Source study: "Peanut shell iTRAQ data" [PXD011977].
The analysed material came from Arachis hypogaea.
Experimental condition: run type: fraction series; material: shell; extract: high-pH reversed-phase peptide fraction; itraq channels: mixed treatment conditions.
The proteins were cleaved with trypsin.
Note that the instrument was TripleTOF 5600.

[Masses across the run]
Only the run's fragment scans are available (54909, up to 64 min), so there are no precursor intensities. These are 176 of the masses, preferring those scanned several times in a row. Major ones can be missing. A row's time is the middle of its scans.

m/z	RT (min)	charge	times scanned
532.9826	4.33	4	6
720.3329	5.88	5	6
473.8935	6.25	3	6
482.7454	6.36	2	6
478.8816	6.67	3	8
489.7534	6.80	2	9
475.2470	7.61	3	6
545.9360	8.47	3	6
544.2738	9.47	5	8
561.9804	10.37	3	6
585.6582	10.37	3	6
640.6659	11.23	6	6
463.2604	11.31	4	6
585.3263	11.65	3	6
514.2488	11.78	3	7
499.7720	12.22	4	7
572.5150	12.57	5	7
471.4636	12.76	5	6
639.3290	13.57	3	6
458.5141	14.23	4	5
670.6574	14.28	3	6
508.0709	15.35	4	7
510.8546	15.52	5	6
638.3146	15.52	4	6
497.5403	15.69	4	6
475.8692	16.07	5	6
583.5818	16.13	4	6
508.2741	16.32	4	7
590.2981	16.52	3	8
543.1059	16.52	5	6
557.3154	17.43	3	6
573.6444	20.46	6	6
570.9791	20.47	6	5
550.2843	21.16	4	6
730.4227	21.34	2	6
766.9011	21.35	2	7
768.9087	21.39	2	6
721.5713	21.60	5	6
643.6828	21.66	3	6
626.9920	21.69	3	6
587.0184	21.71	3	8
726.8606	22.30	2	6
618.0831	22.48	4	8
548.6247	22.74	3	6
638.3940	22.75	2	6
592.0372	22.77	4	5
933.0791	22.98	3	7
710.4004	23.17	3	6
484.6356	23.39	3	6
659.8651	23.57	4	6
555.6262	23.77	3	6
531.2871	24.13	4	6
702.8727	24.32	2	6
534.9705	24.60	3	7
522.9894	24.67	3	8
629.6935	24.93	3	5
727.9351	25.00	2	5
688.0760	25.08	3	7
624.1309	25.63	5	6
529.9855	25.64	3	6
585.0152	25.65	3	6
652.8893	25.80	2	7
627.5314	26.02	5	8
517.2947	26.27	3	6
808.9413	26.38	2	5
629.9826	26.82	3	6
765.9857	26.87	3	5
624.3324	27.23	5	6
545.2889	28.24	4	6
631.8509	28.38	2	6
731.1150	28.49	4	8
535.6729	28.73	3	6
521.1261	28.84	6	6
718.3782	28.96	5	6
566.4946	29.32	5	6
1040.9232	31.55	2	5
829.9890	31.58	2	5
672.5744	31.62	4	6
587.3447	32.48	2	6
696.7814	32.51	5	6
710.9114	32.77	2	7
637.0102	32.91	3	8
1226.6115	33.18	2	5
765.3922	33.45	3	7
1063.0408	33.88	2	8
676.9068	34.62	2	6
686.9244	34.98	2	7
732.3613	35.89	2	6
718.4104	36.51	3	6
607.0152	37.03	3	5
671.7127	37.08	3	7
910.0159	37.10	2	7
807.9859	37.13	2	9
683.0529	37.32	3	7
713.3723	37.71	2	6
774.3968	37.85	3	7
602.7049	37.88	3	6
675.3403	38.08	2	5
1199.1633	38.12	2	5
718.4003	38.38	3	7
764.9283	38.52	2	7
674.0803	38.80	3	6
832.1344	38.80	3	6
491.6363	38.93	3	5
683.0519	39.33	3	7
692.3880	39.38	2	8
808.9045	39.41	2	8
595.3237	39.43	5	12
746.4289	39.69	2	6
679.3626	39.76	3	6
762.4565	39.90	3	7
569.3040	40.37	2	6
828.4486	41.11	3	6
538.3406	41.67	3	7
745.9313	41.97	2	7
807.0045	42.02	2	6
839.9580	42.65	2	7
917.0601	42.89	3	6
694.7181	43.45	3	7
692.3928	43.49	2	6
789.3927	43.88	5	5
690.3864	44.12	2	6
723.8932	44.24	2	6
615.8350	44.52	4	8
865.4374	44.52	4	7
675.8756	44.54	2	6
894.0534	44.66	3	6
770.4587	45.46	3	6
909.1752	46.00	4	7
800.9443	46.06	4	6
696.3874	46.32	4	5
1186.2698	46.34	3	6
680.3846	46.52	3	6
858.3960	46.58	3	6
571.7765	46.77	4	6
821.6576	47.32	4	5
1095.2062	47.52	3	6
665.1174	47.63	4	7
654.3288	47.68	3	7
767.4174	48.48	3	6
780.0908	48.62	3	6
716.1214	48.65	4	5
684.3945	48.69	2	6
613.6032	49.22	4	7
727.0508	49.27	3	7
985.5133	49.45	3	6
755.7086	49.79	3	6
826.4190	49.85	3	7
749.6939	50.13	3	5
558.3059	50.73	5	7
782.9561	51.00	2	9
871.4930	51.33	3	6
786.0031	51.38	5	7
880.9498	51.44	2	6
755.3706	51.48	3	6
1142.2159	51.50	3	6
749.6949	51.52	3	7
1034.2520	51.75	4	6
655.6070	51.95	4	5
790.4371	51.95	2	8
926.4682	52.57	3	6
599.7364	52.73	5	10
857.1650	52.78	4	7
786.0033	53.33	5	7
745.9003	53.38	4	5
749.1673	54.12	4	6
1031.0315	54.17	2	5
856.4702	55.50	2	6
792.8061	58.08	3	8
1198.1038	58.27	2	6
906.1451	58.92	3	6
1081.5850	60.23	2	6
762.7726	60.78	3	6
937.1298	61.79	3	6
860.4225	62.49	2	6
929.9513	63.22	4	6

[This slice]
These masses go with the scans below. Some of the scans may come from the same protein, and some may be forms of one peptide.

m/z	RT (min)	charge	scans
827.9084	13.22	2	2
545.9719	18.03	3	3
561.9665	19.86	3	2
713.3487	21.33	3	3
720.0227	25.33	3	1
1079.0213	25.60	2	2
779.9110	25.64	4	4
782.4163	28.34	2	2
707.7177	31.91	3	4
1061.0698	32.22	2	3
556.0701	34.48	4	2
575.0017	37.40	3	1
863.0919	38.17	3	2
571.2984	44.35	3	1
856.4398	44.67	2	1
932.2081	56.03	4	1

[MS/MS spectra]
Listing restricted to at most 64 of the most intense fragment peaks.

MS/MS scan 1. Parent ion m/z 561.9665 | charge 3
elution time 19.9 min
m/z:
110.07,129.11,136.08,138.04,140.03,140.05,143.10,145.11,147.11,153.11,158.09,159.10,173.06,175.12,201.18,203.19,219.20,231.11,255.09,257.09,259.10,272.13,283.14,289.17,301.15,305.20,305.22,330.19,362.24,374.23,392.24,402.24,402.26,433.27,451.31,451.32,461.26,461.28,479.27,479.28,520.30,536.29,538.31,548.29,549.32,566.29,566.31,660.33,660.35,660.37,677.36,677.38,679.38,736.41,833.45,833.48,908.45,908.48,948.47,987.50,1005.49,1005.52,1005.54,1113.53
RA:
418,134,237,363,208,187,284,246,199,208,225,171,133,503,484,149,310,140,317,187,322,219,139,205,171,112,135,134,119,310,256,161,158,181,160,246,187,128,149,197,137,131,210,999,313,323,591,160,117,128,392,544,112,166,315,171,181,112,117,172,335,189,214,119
Peptide call: (+304.21)-SSSIGN(+0.98)GVQFLNR
Chance of being right: 0.95
Alternative assignments: nothing close
Peak labels: {"y1-NH3": 158.09, "y1": 175.12, "y2-NH3": 272.13, "b1": 392.24, "y3": 402.24, "b2-H2O": 461.26, "b2": 479.28, "a3": 538.31, "b3-H2O": 548.29, "y4": 549.32, "b3": 566.31, "y5-NH3": 660.35, "y5": 677.38, "b5": 736.41, "y7": 833.45, "b7": 908.45, "y9": 1005.52}

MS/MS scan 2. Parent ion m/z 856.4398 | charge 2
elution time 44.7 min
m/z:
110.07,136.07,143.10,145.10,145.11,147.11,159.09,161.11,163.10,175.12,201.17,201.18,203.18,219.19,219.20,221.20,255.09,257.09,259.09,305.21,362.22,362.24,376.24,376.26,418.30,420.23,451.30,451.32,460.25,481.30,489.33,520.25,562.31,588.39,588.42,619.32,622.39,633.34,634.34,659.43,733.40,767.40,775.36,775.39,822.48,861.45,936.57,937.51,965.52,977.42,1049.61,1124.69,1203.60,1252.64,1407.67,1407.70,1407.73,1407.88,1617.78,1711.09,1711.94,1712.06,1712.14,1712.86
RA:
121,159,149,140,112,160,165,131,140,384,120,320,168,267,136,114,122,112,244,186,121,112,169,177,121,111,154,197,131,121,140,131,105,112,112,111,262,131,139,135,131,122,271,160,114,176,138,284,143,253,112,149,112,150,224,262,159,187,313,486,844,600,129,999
Peptide call: (+304.21)-GFLISDWEGLDR
Chance of being right: 0.90
Alternative assignments: nothing close
Peak labels: {"y1": 175.12, "whole tag": 305.21, "b1": 362.24, "y4": 460.25, "a2": 481.30, "b3": 622.39, "y6": 775.36, "y8": 977.42, "y10": 1203.60, "b8": 1252.64}

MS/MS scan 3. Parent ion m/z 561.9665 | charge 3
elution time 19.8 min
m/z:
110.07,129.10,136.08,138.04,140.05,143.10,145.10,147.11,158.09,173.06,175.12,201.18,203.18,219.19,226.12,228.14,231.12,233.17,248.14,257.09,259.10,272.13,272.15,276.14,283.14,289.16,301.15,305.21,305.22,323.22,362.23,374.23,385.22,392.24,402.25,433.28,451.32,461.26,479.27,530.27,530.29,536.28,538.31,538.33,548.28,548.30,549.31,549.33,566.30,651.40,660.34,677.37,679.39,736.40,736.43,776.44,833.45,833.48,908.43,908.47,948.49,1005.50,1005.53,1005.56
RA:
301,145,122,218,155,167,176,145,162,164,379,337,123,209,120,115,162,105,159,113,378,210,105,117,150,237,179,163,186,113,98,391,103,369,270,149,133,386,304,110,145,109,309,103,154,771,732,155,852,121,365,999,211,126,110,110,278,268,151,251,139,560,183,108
Same precursor as scan 1 and at about the same time. The peaks in common include that scan's b2, b3, b5, b7, y1, y3, y5 and y9.
Peptide call: (+304.21)-SSSIGN(+0.98)GVQFLNR
Chance of being right: 0.98
Alternative assignments: nothing close
Peak labels: {"y1-NH3": 158.09, "y1": 175.12, "internal-VQ": 228.14, "internal-QF-CO": 248.14, "y2-NH3": 272.13, "internal-QF": 276.14, "y2": 289.16, "whole tag": 305.22, "y3-NH3": 385.22, "b1": 392.24, "y3": 402.25, "b2-H2O": 461.26, "b2": 479.27, "a3": 538.31, "b3-H2O": 548.30, "y4": 549.31, "b3": 566.30, "a4": 651.40, "y5-NH3": 660.34, "y5": 677.37, "b4": 679.39, "b5": 736.43, "y6": 776.44, "y7": 833.48, "b7": 908.47, "y8": 948.49, "y9": 1005.50}

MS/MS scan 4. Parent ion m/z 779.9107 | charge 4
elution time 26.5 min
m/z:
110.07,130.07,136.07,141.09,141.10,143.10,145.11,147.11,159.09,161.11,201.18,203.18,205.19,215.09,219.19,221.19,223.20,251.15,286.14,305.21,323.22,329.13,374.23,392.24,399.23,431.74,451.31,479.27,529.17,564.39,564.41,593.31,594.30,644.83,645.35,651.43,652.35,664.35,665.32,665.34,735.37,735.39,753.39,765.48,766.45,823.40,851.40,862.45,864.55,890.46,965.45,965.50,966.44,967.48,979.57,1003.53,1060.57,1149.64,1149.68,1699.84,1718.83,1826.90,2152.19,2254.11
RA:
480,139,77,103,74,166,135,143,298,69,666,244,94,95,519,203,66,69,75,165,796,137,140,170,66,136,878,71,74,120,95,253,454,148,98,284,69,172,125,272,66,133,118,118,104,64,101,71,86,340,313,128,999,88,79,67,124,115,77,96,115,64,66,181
Peptide call: no peptide assigned

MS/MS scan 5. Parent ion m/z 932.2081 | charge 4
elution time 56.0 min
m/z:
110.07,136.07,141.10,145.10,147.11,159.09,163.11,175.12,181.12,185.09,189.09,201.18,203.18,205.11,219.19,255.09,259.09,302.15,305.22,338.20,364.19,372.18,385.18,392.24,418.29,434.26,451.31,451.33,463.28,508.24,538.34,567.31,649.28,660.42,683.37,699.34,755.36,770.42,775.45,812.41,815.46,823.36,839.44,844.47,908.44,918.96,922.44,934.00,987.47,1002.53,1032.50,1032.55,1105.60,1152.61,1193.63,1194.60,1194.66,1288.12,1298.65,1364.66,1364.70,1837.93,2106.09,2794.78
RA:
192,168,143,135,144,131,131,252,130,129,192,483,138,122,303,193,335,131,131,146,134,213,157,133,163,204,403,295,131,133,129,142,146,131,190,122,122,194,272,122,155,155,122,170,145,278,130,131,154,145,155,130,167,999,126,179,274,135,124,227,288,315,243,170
Peptide call: (+304.21)-ELLDEEAEQFLMHPFIDPDPERPWLAQR
Chance of being right: 0.90
Alternative assignments: nothing close
Peak labels: {"imm H": 110.07, "y1": 175.12, "b1": 434.26, "b3": 660.42, "y6": 770.42, "b4": 775.45, "y15++": 918.96, "y9": 1152.61, "y11": 1364.70}

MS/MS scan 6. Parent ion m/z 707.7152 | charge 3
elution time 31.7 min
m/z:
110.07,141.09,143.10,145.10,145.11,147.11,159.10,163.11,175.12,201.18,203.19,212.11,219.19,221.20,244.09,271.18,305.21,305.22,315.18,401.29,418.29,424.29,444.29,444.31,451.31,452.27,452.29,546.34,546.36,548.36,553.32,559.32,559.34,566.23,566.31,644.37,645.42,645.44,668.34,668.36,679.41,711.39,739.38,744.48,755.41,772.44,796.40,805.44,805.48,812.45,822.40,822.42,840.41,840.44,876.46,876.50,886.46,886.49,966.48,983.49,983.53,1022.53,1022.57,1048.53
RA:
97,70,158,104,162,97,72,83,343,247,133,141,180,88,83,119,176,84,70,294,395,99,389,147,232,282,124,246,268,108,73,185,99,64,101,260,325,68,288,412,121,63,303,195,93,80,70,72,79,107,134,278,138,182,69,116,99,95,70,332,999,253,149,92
Peptide call: (+304.21)-IQVVNSQGN(+0.98)AVFN(+0.98)GVLR
Chance of being right: 0.50
Alternative assignments: (+304.21)-IQVVN(+0.98)SQGNAVFN(+0.98)GVLR (prob. 0.30); (+304.21)-IQVVNSQ(+0.98)GNAVFN(+0.98)GVLR (prob. 0.10)
The doubt is over which residue is modified.
Peak labels (first sequence): {"y1": 175.12, "internal-GN(+0.98)A": 244.09, "y2-NH3": 271.18, "whole tag": 305.21, "b1": 418.29, "y4": 444.29, "b2": 546.36, "y5": 559.32, "b3": 645.42, "b4": 744.48, "y7": 805.44, "y8": 876.50, "y10": 1048.53}

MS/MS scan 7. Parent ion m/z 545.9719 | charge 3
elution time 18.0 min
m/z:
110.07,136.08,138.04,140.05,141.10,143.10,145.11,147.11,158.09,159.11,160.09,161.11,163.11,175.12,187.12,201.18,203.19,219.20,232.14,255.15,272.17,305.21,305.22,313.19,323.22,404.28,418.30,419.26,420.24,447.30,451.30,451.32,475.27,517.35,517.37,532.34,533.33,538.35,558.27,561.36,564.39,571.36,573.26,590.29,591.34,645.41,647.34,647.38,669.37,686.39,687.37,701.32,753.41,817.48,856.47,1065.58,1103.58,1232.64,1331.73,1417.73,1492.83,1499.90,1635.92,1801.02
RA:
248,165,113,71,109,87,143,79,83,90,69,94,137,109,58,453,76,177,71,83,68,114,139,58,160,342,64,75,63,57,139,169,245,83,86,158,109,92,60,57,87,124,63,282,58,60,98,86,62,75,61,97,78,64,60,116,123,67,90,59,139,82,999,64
Peptide call: (+304.21)-VEGGFRDVISPR
Chance of being right: 0.99
Alternative assignments: nothing close
Peak labels: {"y1-NH3": 158.09, "y1": 175.12, "y2": 272.17, "whole tag": 305.22, "b1": 404.28, "b2": 533.33, "y5": 571.36, "b4": 647.38, "y6": 686.39, "b7": 1065.58, "y10": 1103.58, "y11": 1232.64, "precursor": 1635.92}

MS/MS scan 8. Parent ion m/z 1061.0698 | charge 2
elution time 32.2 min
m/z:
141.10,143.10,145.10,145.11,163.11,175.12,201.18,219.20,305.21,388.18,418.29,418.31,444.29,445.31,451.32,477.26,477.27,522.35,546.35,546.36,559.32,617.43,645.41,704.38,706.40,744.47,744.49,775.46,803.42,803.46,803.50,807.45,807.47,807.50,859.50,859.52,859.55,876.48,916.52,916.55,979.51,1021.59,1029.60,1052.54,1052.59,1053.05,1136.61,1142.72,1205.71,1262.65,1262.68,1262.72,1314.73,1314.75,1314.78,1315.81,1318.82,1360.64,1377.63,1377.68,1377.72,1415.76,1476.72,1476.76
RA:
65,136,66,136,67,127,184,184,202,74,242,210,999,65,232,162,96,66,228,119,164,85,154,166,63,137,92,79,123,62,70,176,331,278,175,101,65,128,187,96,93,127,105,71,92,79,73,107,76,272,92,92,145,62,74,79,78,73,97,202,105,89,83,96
Peptide call: (+304.21)-IQVVN(+0.98)SQGNAVFN(+0.98)GVLR
Chance of being right: 0.98
Alternative assignments: nothing close
Peak labels: {"y1": 175.12, "whole tag": 305.21, "y4": 444.29, "b2": 546.36, "y5": 559.32, "a3": 617.43, "y6": 706.40, "b4": 744.49, "b5": 859.52, "y8": 876.48, "precursor-NH3++": 1052.59, "y12": 1262.65, "y13-NH3": 1360.64, "y13": 1377.68, "b11": 1415.76, "y14": 1476.76}

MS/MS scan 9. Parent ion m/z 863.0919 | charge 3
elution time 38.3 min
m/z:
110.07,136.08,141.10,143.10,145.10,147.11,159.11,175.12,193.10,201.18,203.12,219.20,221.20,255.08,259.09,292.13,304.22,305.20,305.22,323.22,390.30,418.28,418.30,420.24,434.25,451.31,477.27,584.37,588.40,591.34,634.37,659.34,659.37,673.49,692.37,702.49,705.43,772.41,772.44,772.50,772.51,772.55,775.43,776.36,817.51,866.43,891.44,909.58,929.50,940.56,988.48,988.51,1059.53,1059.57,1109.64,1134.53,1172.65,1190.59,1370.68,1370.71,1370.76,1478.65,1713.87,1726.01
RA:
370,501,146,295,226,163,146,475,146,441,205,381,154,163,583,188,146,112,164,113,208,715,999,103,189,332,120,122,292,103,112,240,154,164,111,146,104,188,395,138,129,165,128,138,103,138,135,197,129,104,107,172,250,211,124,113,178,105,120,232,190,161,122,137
Peptide call: (+304.21)-LLGIAHAENDDDQQAIAAMMR
Chance of being right: 0.90
Alternative assignments: nothing close
Peak labels: {"imm H": 110.07, "y1": 175.12, "a1": 390.30, "b1": 418.30, "b3": 588.40, "y6": 692.37, "b5": 772.51, "y8": 891.44, "b6": 909.58, "b8": 1109.64, "y10": 1134.53, "y13": 1478.65}

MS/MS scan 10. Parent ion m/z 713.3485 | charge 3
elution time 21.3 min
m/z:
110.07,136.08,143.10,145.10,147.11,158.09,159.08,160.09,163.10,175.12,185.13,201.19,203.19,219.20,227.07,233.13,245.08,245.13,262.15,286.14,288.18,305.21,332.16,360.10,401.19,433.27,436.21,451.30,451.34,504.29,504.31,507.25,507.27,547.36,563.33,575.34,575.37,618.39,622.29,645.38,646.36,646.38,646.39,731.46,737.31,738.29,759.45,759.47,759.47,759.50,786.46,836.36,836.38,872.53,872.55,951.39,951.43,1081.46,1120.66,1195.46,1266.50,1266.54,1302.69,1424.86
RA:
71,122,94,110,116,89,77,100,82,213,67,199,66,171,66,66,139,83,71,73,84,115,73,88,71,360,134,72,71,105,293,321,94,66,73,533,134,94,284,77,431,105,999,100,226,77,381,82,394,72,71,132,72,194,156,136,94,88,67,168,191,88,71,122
Peptide call: (+304.21)-QAAALLADEDVDDASSSR
Chance of being right: 0.99
Alternative assignments: nothing close
Peak labels: {"y1-NH3": 158.09, "internal-AS": 159.08, "y1": 175.12, "internal-AL": 185.13, "y2-NH3": 245.13, "y2": 262.15, "whole tag": 305.21, "y3-NH3": 332.16, "internal-DED": 360.10, "b1": 433.27, "y4": 436.21, "b2": 504.31, "y5": 507.25, "b3": 575.34, "a4": 618.39, "y6": 622.29, "b4": 646.39, "y7": 737.31, "b5": 759.47, "y8": 836.38, "b6": 872.55, "y9": 951.39, "y11": 1195.46, "y12": 1266.50, "b10": 1302.69}

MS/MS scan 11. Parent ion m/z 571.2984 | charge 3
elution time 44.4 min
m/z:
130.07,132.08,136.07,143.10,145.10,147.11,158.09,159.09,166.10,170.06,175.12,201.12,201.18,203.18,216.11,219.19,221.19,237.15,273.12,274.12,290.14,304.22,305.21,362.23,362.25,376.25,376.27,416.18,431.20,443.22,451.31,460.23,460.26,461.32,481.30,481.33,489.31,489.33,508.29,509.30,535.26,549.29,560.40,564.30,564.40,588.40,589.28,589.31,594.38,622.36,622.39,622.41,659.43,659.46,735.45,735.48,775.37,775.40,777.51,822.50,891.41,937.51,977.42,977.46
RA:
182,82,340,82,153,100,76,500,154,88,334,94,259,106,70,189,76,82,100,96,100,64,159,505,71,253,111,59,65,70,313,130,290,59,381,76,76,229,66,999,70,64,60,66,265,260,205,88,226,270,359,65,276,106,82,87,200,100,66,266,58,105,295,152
The same neutral mass as scan 2, in a different charge state and at about the same time. Shared peaks include that scan's b3, y1, y4, y6 and y8.
Peptide call: (+304.21)-GFLISDWEGLDR
Chance of being right: 0.99
Alternative assignments: nothing close
Peak labels: {"y1-NH3": 158.09, "imm W": 159.09, "y1": 175.12, "internal-IS": 201.12, "y2-NH3": 273.12, "y2": 290.14, "whole tag": 305.21, "b1": 362.23, "y4-NH3": 443.22, "y4": 460.26, "a2": 481.30, "b2": 509.30, "y5": 589.28, "a3": 594.38, "b3": 622.39, "b4": 735.48, "y6": 775.37, "b5": 822.50, "b6": 937.51, "y8": 977.42}

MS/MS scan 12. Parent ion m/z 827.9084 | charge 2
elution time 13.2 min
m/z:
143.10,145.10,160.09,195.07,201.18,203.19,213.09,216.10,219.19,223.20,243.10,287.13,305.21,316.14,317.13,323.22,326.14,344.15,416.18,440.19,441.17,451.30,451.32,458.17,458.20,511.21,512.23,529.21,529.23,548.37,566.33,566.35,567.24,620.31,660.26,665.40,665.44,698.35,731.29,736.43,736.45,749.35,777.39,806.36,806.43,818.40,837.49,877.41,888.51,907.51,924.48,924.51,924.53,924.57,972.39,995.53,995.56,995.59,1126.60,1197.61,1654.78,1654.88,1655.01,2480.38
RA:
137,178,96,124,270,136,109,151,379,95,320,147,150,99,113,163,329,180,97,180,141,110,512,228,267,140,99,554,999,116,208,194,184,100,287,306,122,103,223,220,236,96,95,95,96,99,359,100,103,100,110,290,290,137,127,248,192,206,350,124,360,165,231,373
Peptide call: (+42.01)-AETNAMASTAVDK(+304.21)
Chance of being right: 0.99
Alternative assignments: nothing close
Peak labels: {"b2": 243.10, "whole tag": 305.21, "b3-H2O": 326.14, "y1": 451.32, "b5-H2O": 511.21, "b5": 529.23, "y2": 566.35, "b6": 660.26, "y3": 665.40, "y11-NH3++": 698.35, "b7": 731.29, "y4": 736.45, "y5": 837.49, "y6-NH3": 907.51, "y6": 924.53, "b10-H2O": 972.39, "y7": 995.56, "y8": 1126.60}

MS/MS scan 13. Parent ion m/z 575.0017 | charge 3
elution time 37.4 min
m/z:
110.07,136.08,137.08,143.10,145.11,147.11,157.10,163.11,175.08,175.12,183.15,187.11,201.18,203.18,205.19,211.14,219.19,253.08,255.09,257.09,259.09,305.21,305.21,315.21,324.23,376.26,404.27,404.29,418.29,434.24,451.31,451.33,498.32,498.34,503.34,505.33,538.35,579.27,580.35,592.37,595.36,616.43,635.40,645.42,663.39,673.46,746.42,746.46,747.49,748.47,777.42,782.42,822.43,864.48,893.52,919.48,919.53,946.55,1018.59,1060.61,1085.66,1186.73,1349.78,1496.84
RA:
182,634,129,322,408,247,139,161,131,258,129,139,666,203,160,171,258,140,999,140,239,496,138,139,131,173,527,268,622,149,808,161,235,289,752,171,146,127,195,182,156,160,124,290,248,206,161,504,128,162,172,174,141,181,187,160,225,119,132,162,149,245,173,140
Peptide call: (+304.21)-ISSANSLTFPILR
Chance of being right: 0.99
Alternative assignments: nothing close
Peak labels: {"y1": 175.12, "whole tag": 305.21, "b1": 418.29, "y4": 498.34, "b2": 505.33, "b3": 592.37, "y5": 645.42, "b4": 663.39, "y6": 746.46, "b6": 864.48, "y9": 1060.61}

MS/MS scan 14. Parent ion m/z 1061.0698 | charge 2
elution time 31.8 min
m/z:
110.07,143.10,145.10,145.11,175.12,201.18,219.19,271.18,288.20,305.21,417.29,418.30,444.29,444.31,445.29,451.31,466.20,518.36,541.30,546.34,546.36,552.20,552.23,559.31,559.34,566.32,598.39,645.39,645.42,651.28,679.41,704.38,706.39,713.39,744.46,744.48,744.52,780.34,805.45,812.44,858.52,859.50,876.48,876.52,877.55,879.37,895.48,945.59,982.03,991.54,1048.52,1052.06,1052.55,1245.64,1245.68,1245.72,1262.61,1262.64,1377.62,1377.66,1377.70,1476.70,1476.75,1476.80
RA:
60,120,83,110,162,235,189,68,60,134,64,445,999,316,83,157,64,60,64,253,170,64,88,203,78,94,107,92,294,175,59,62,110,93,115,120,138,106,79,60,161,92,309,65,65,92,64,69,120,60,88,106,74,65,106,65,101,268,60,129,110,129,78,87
The same precursor as scan 8 and at about the same time. A modification may sit on another residue here, which would move the fragments between the two sites. The peaks in common include that scan's b4, y1, y4, y5, y6, y8, y13 and y14.
Peptide call: (+304.21)-IQVVNSQGN(+0.98)AVFN(+0.98)GVLR
Chance of being right: 0.50
Alternative assignments: (+304.21)-IQVVN(+0.98)SQGNAVFN(+0.98)GVLR (prob. 0.40)
The doubt is over which residue is modified.
Peak labels (first sequence): {"y1": 175.12, "y2-NH3": 271.18, "y2": 288.20, "b1": 418.30, "y4": 444.29, "a2": 518.36, "b2": 546.36, "y5": 559.31, "b3": 645.42, "y6": 706.39, "b4": 744.48, "y7": 805.45, "b5": 858.52, "y8": 876.48, "y9": 991.54, "precursor-H2O++": 1052.06, "precursor-NH3++": 1052.55, "y12-H2O": 1245.64, "b9": 1245.68, "y13": 1377.66, "y14": 1476.75}

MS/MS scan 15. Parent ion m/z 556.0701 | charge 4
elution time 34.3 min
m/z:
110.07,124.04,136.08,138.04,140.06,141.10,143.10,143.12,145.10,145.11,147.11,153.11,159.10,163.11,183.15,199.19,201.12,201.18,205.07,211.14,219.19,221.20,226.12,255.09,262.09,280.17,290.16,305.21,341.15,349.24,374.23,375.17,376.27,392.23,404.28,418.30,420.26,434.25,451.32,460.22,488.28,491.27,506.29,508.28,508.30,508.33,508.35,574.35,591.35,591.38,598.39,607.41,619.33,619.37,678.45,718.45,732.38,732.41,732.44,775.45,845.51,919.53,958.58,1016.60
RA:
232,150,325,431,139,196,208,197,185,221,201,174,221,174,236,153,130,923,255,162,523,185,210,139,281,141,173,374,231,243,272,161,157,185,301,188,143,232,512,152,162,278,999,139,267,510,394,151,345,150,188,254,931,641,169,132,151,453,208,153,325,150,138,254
Peptide call: (+304.21)-EGQILLVPQNFAVGK(+304.21)
Chance of being right: 0.90
Alternative assignments: nothing close
Peak labels: {"whole tag": 305.21, "b1": 434.25, "y1": 451.32, "b2": 491.27, "y2": 508.35, "y3": 607.41, "b3": 619.33, "y4": 678.45, "b4": 732.41, "b5": 845.51, "b6": 958.58}

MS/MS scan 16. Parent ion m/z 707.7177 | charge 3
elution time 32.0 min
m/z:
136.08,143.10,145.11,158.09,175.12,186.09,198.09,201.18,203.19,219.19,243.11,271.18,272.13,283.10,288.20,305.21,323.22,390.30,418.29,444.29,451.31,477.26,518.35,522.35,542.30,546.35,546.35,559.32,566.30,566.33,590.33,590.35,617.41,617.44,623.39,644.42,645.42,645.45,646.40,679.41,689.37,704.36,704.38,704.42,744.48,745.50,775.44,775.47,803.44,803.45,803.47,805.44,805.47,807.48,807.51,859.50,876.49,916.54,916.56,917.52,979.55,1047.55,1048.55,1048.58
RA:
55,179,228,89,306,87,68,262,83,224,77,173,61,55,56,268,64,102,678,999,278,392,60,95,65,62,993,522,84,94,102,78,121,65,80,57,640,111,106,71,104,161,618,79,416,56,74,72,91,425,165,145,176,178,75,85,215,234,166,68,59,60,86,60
Peptide call: (+304.21)-IQVVN(+0.98)SQGNAVFN(+0.98)GVLR
Chance of being right: 0.30
Alternative assignments: (+304.21)-IQVVNSQ(+0.98)GNAVFN(+0.98)GVLR (prob. 0.25); (+304.21)-IQVVNSQGNAVFN(+0.98)GVLR as its M+1 isotope (prob. 0.20); (+304.21)-IQVVNSQGN(+0.98)AVFN(+0.98)GVLR (prob. 0.20)
Peak labels (first sequence): {"y1-NH3": 158.09, "y1": 175.12, "internal-QG": 186.09, "y2-NH3": 271.18, "y2": 288.20, "whole tag": 305.21, "a1": 390.30, "b1": 418.29, "y4": 444.29, "b2": 546.35, "y5": 559.32, "b3": 645.42, "b4": 744.48, "y7": 805.47, "y8": 876.49, "y10": 1047.55}

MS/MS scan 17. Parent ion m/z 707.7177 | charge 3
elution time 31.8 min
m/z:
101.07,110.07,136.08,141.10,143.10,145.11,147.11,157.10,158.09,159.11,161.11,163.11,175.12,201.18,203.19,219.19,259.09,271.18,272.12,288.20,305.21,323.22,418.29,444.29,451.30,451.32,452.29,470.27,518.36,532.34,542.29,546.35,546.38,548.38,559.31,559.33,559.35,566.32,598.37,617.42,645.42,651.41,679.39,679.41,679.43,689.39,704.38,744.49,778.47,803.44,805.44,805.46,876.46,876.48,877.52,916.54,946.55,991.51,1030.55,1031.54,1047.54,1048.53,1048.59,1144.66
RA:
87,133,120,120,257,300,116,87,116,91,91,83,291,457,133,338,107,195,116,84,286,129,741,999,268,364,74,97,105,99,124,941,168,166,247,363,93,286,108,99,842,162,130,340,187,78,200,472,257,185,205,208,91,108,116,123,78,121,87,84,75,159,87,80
The same neutral mass as scan 8, at another charge and at about the same time. A modification may sit on another residue here, which would move the fragments between the two sites. Shared peaks include that scan's b2, b4, y1, y4, y5 and y8.
Peptide call: (+304.21)-IQVVNSQGN(+0.98)AVFN(+0.98)GVLR
Chance of being right: 0.60
Alternative assignments: (+304.21)-IQVVN(+0.98)SQGNAVFN(+0.98)GVLR (prob. 0.35)
The doubt is over which residue is modified.
Peak labels (first sequence): {"y1-NH3": 158.09, "y1": 175.12, "y2-NH3": 271.18, "internal-N(+0.98)GV": 272.12, "y2": 288.20, "whole tag": 305.21, "b1": 418.29, "y4": 444.29, "a2": 518.36, "y5-NH3": 542.29, "b2": 546.35, "y5": 559.33, "a3": 617.42, "b3": 645.42, "b4": 744.49, "y7": 805.46, "y8": 876.48, "y9": 991.51, "y10": 1048.53}

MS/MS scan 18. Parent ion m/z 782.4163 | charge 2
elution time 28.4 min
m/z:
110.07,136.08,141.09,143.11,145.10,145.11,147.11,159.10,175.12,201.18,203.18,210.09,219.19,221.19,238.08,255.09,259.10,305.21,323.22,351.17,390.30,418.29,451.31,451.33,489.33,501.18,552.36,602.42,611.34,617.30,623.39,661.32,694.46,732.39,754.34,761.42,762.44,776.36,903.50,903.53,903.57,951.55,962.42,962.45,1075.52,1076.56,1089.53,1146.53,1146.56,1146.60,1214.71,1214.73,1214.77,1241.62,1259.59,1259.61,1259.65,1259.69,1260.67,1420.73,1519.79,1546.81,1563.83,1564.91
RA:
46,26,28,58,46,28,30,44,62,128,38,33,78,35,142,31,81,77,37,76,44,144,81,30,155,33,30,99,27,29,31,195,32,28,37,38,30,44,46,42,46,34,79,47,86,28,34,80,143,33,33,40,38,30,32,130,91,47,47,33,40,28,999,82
Peptide call: (+304.21)-LAIWDTAGQER
Chance of being right: 0.99
Alternative assignments: nothing close
Peak labels: {"y1": 175.12, "whole tag": 305.21, "a1": 390.30, "b1": 418.29, "b2": 489.33, "b3": 602.42, "y6": 661.32, "y7": 776.36, "b5": 903.53, "y8": 962.42, "y9": 1075.52, "y10": 1146.56, "b9": 1260.67}

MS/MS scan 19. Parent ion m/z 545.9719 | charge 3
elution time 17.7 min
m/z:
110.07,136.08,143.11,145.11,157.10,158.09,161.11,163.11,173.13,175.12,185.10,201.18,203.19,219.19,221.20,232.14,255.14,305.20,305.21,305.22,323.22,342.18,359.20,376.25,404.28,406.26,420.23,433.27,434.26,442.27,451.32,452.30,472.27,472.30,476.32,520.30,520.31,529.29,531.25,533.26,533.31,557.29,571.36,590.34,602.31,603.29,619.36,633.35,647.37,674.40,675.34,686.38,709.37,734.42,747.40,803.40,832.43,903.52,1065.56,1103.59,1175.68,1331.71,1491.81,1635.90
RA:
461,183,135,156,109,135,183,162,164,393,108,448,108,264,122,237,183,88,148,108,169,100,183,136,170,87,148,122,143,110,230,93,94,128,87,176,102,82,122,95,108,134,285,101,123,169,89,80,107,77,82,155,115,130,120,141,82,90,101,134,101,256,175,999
Same precursor as scan 7 and at about the same time. Recurring here: scan 7's b1, b2, b4, b7, y1, y5, y6 and y10.
Peptide call: (+304.21)-VEGGFRDVISPR
Chance of being right: 0.99
Alternative assignments: nothing close
Peak labels: {"y1-NH3": 158.09, "y1": 175.12, "y2-NH3": 255.14, "y3": 359.20, "b1": 404.28, "b2": 533.31, "y5": 571.36, "b3": 590.34, "b4": 647.37, "y6": 686.38, "b7": 1065.56, "y10": 1103.59, "precursor": 1635.90}

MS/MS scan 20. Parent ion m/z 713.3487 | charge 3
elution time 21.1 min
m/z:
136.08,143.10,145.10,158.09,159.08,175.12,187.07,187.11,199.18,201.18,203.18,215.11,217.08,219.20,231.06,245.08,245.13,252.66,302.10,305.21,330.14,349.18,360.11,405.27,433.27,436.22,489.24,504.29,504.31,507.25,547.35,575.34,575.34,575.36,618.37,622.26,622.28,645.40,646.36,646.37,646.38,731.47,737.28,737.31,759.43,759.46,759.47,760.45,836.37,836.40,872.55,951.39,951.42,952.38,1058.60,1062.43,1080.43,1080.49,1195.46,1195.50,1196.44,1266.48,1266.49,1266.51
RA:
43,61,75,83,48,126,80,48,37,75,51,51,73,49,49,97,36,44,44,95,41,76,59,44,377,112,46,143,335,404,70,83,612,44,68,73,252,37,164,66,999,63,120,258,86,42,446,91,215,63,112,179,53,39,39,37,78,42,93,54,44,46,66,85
The same precursor as scan 10 and at about the same time. Recurring here: scan 10's y1, y4, y5, y6, y7, y8, y11 and y12.
Peptide call: (+304.21)-QAAALLADEDVDDASSSR
Chance of being right: 0.99
Alternative assignments: nothing close
Peak labels: {"y1-NH3": 158.09, "internal-AS": 159.08, "y1": 175.12, "internal-AD": 187.07, "internal-DD": 231.06, "y2-NH3": 245.13, "internal-DDA": 302.10, "whole tag": 305.21, "y3": 349.18, "a1": 405.27, "b1": 433.27, "y4": 436.22, "y5-H2O": 489.24, "b2": 504.31, "y5": 507.25, "a3": 547.35, "b3": 575.34, "y6": 622.28, "b4": 646.38, "a5": 731.47, "y7": 737.31, "b5": 759.47, "y8": 836.37, "b6": 872.55, "y9": 951.42, "b8": 1058.60, "y10-H2O": 1062.43, "y10": 1080.43, "y11": 1195.46, "y12": 1266.51}

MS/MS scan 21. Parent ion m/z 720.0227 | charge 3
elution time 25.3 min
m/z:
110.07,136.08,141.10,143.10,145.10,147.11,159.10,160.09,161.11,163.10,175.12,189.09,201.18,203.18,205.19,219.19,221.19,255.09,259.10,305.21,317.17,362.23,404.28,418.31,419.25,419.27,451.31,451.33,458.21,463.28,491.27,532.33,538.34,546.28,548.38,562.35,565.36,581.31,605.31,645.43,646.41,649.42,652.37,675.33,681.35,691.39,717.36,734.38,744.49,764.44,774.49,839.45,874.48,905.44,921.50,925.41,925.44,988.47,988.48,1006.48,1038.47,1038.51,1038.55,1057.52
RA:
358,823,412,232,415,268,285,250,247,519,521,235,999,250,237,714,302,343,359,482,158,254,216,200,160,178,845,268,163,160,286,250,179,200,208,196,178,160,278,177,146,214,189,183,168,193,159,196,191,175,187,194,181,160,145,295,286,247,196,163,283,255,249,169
Peptide call: (+304.21)-GENEGNTILSYEELER as its M+1 isotope
Chance of being right: 0.99
Alternative assignments: nothing close
Peak labels: {"imm Y": 136.08, "whole tag": 305.21, "b1": 362.23, "a2": 463.28, "y4": 546.28, "b3": 605.31, "y5": 675.33, "b4": 734.38, "b6": 905.44, "y7": 925.44, "b7-H2O": 988.47, "b7": 1006.48, "y8": 1038.51}

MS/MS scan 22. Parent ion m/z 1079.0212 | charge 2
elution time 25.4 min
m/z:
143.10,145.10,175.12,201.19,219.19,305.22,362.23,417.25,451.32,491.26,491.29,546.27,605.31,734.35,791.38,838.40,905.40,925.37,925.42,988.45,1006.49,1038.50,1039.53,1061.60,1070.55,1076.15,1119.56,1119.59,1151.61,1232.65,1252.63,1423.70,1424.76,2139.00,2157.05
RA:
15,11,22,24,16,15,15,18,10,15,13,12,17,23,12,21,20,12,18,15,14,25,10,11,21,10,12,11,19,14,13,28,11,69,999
Peptide call: (+304.21)-GENEGNTILSYEELER
Chance of being right: 0.99
Alternative assignments: nothing close
Peak labels: {"y1": 175.12, "b2": 491.29, "b3": 605.31, "b4": 734.35, "b5": 791.38, "y6": 838.40, "y7": 925.42, "b7-H2O": 988.45, "b7": 1006.49, "y8": 1038.50, "b8": 1119.56, "y9": 1151.61, "b9": 1232.65, "y10": 1252.63, "y12": 1423.70, "precursor": 2157.05}

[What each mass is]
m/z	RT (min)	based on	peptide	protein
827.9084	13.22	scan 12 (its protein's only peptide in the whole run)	(+42.01)-AETNAMASTAVDK(+304.21)	Pinin/SDK/MemA protein domain-containing protein (A0A444WZJ7) (rests on one peptide)
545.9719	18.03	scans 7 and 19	(+304.21)-VEGGFRDVISPR	Conarachin (Q647H1)
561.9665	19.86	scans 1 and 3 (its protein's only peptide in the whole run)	(+304.21)-SSSIGN(+0.98)GVQFLNR	Sucrose synthase (A0A445CMJ0) (rests on one peptide)
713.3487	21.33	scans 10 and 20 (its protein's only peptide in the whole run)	(+304.21)-QAAALLADEDVDDASSSR	dynamin GTPase (A0A445C0J8) (rests on one peptide)
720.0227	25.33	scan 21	(+304.21)-GENEGNTILSYEELER as its M+1 isotope	Uncharacterized protein (A0A445AN76)
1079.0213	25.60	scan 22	(+304.21)-GENEGNTILSYEELER	Uncharacterized protein (A0A445AN76)
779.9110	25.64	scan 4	not assigned	-
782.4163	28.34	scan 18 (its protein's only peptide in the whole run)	(+304.21)-LAIWDTAGQER	Ras-related protein (A0A444X5J9) (rests on one peptide)
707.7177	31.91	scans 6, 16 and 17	(+304.21)-IQVVNSQGN(+0.98)AVFN(+0.98)GVLR (site uncertain)	Conarachin (Q647H1)
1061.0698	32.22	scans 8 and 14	(+304.21)-IQVVN(+0.98)SQGNAVFN(+0.98)GVLR	Conarachin (Q647H1)
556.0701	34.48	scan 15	(+304.21)-EGQILLVPQNFAVGK(+304.21)	Conarachin (Q647H1)
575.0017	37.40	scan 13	(+304.21)-ISSANSLTFPILR	Conarachin (Q647H1)
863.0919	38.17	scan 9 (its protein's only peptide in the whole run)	(+304.21)-LLGIAHAENDDDQQAIAAMMR	Uncharacterized protein (A0A444XBF3) (rests on one peptide)
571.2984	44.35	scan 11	(+304.21)-GFLISDWEGLDR	Uncharacterized protein (A0A445AN76)
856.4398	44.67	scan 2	(+304.21)-GFLISDWEGLDR	Uncharacterized protein (A0A445AN76)
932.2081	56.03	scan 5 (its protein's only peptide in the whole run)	(+304.21)-ELLDEEAEQFLMHPFIDPDPERPWLAQR	Pectinesterase (A0A444X8G1) (rests on one peptide)

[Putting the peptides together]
- Scans 2, 11, 21 and 22: 2 peptides of Uncharacterized protein (Ahy_B01g051872, A0A445AN76). These scans cover residues 248-263 and 311-322 of its 632 residues.
- Scans 6, 7, 8, 13, 14, 15, 16, 17 and 19: 4 peptides of Conarachin (Q647H1). These scans cover residues 277-288, 480-492 and 530-561 of its 662 residues.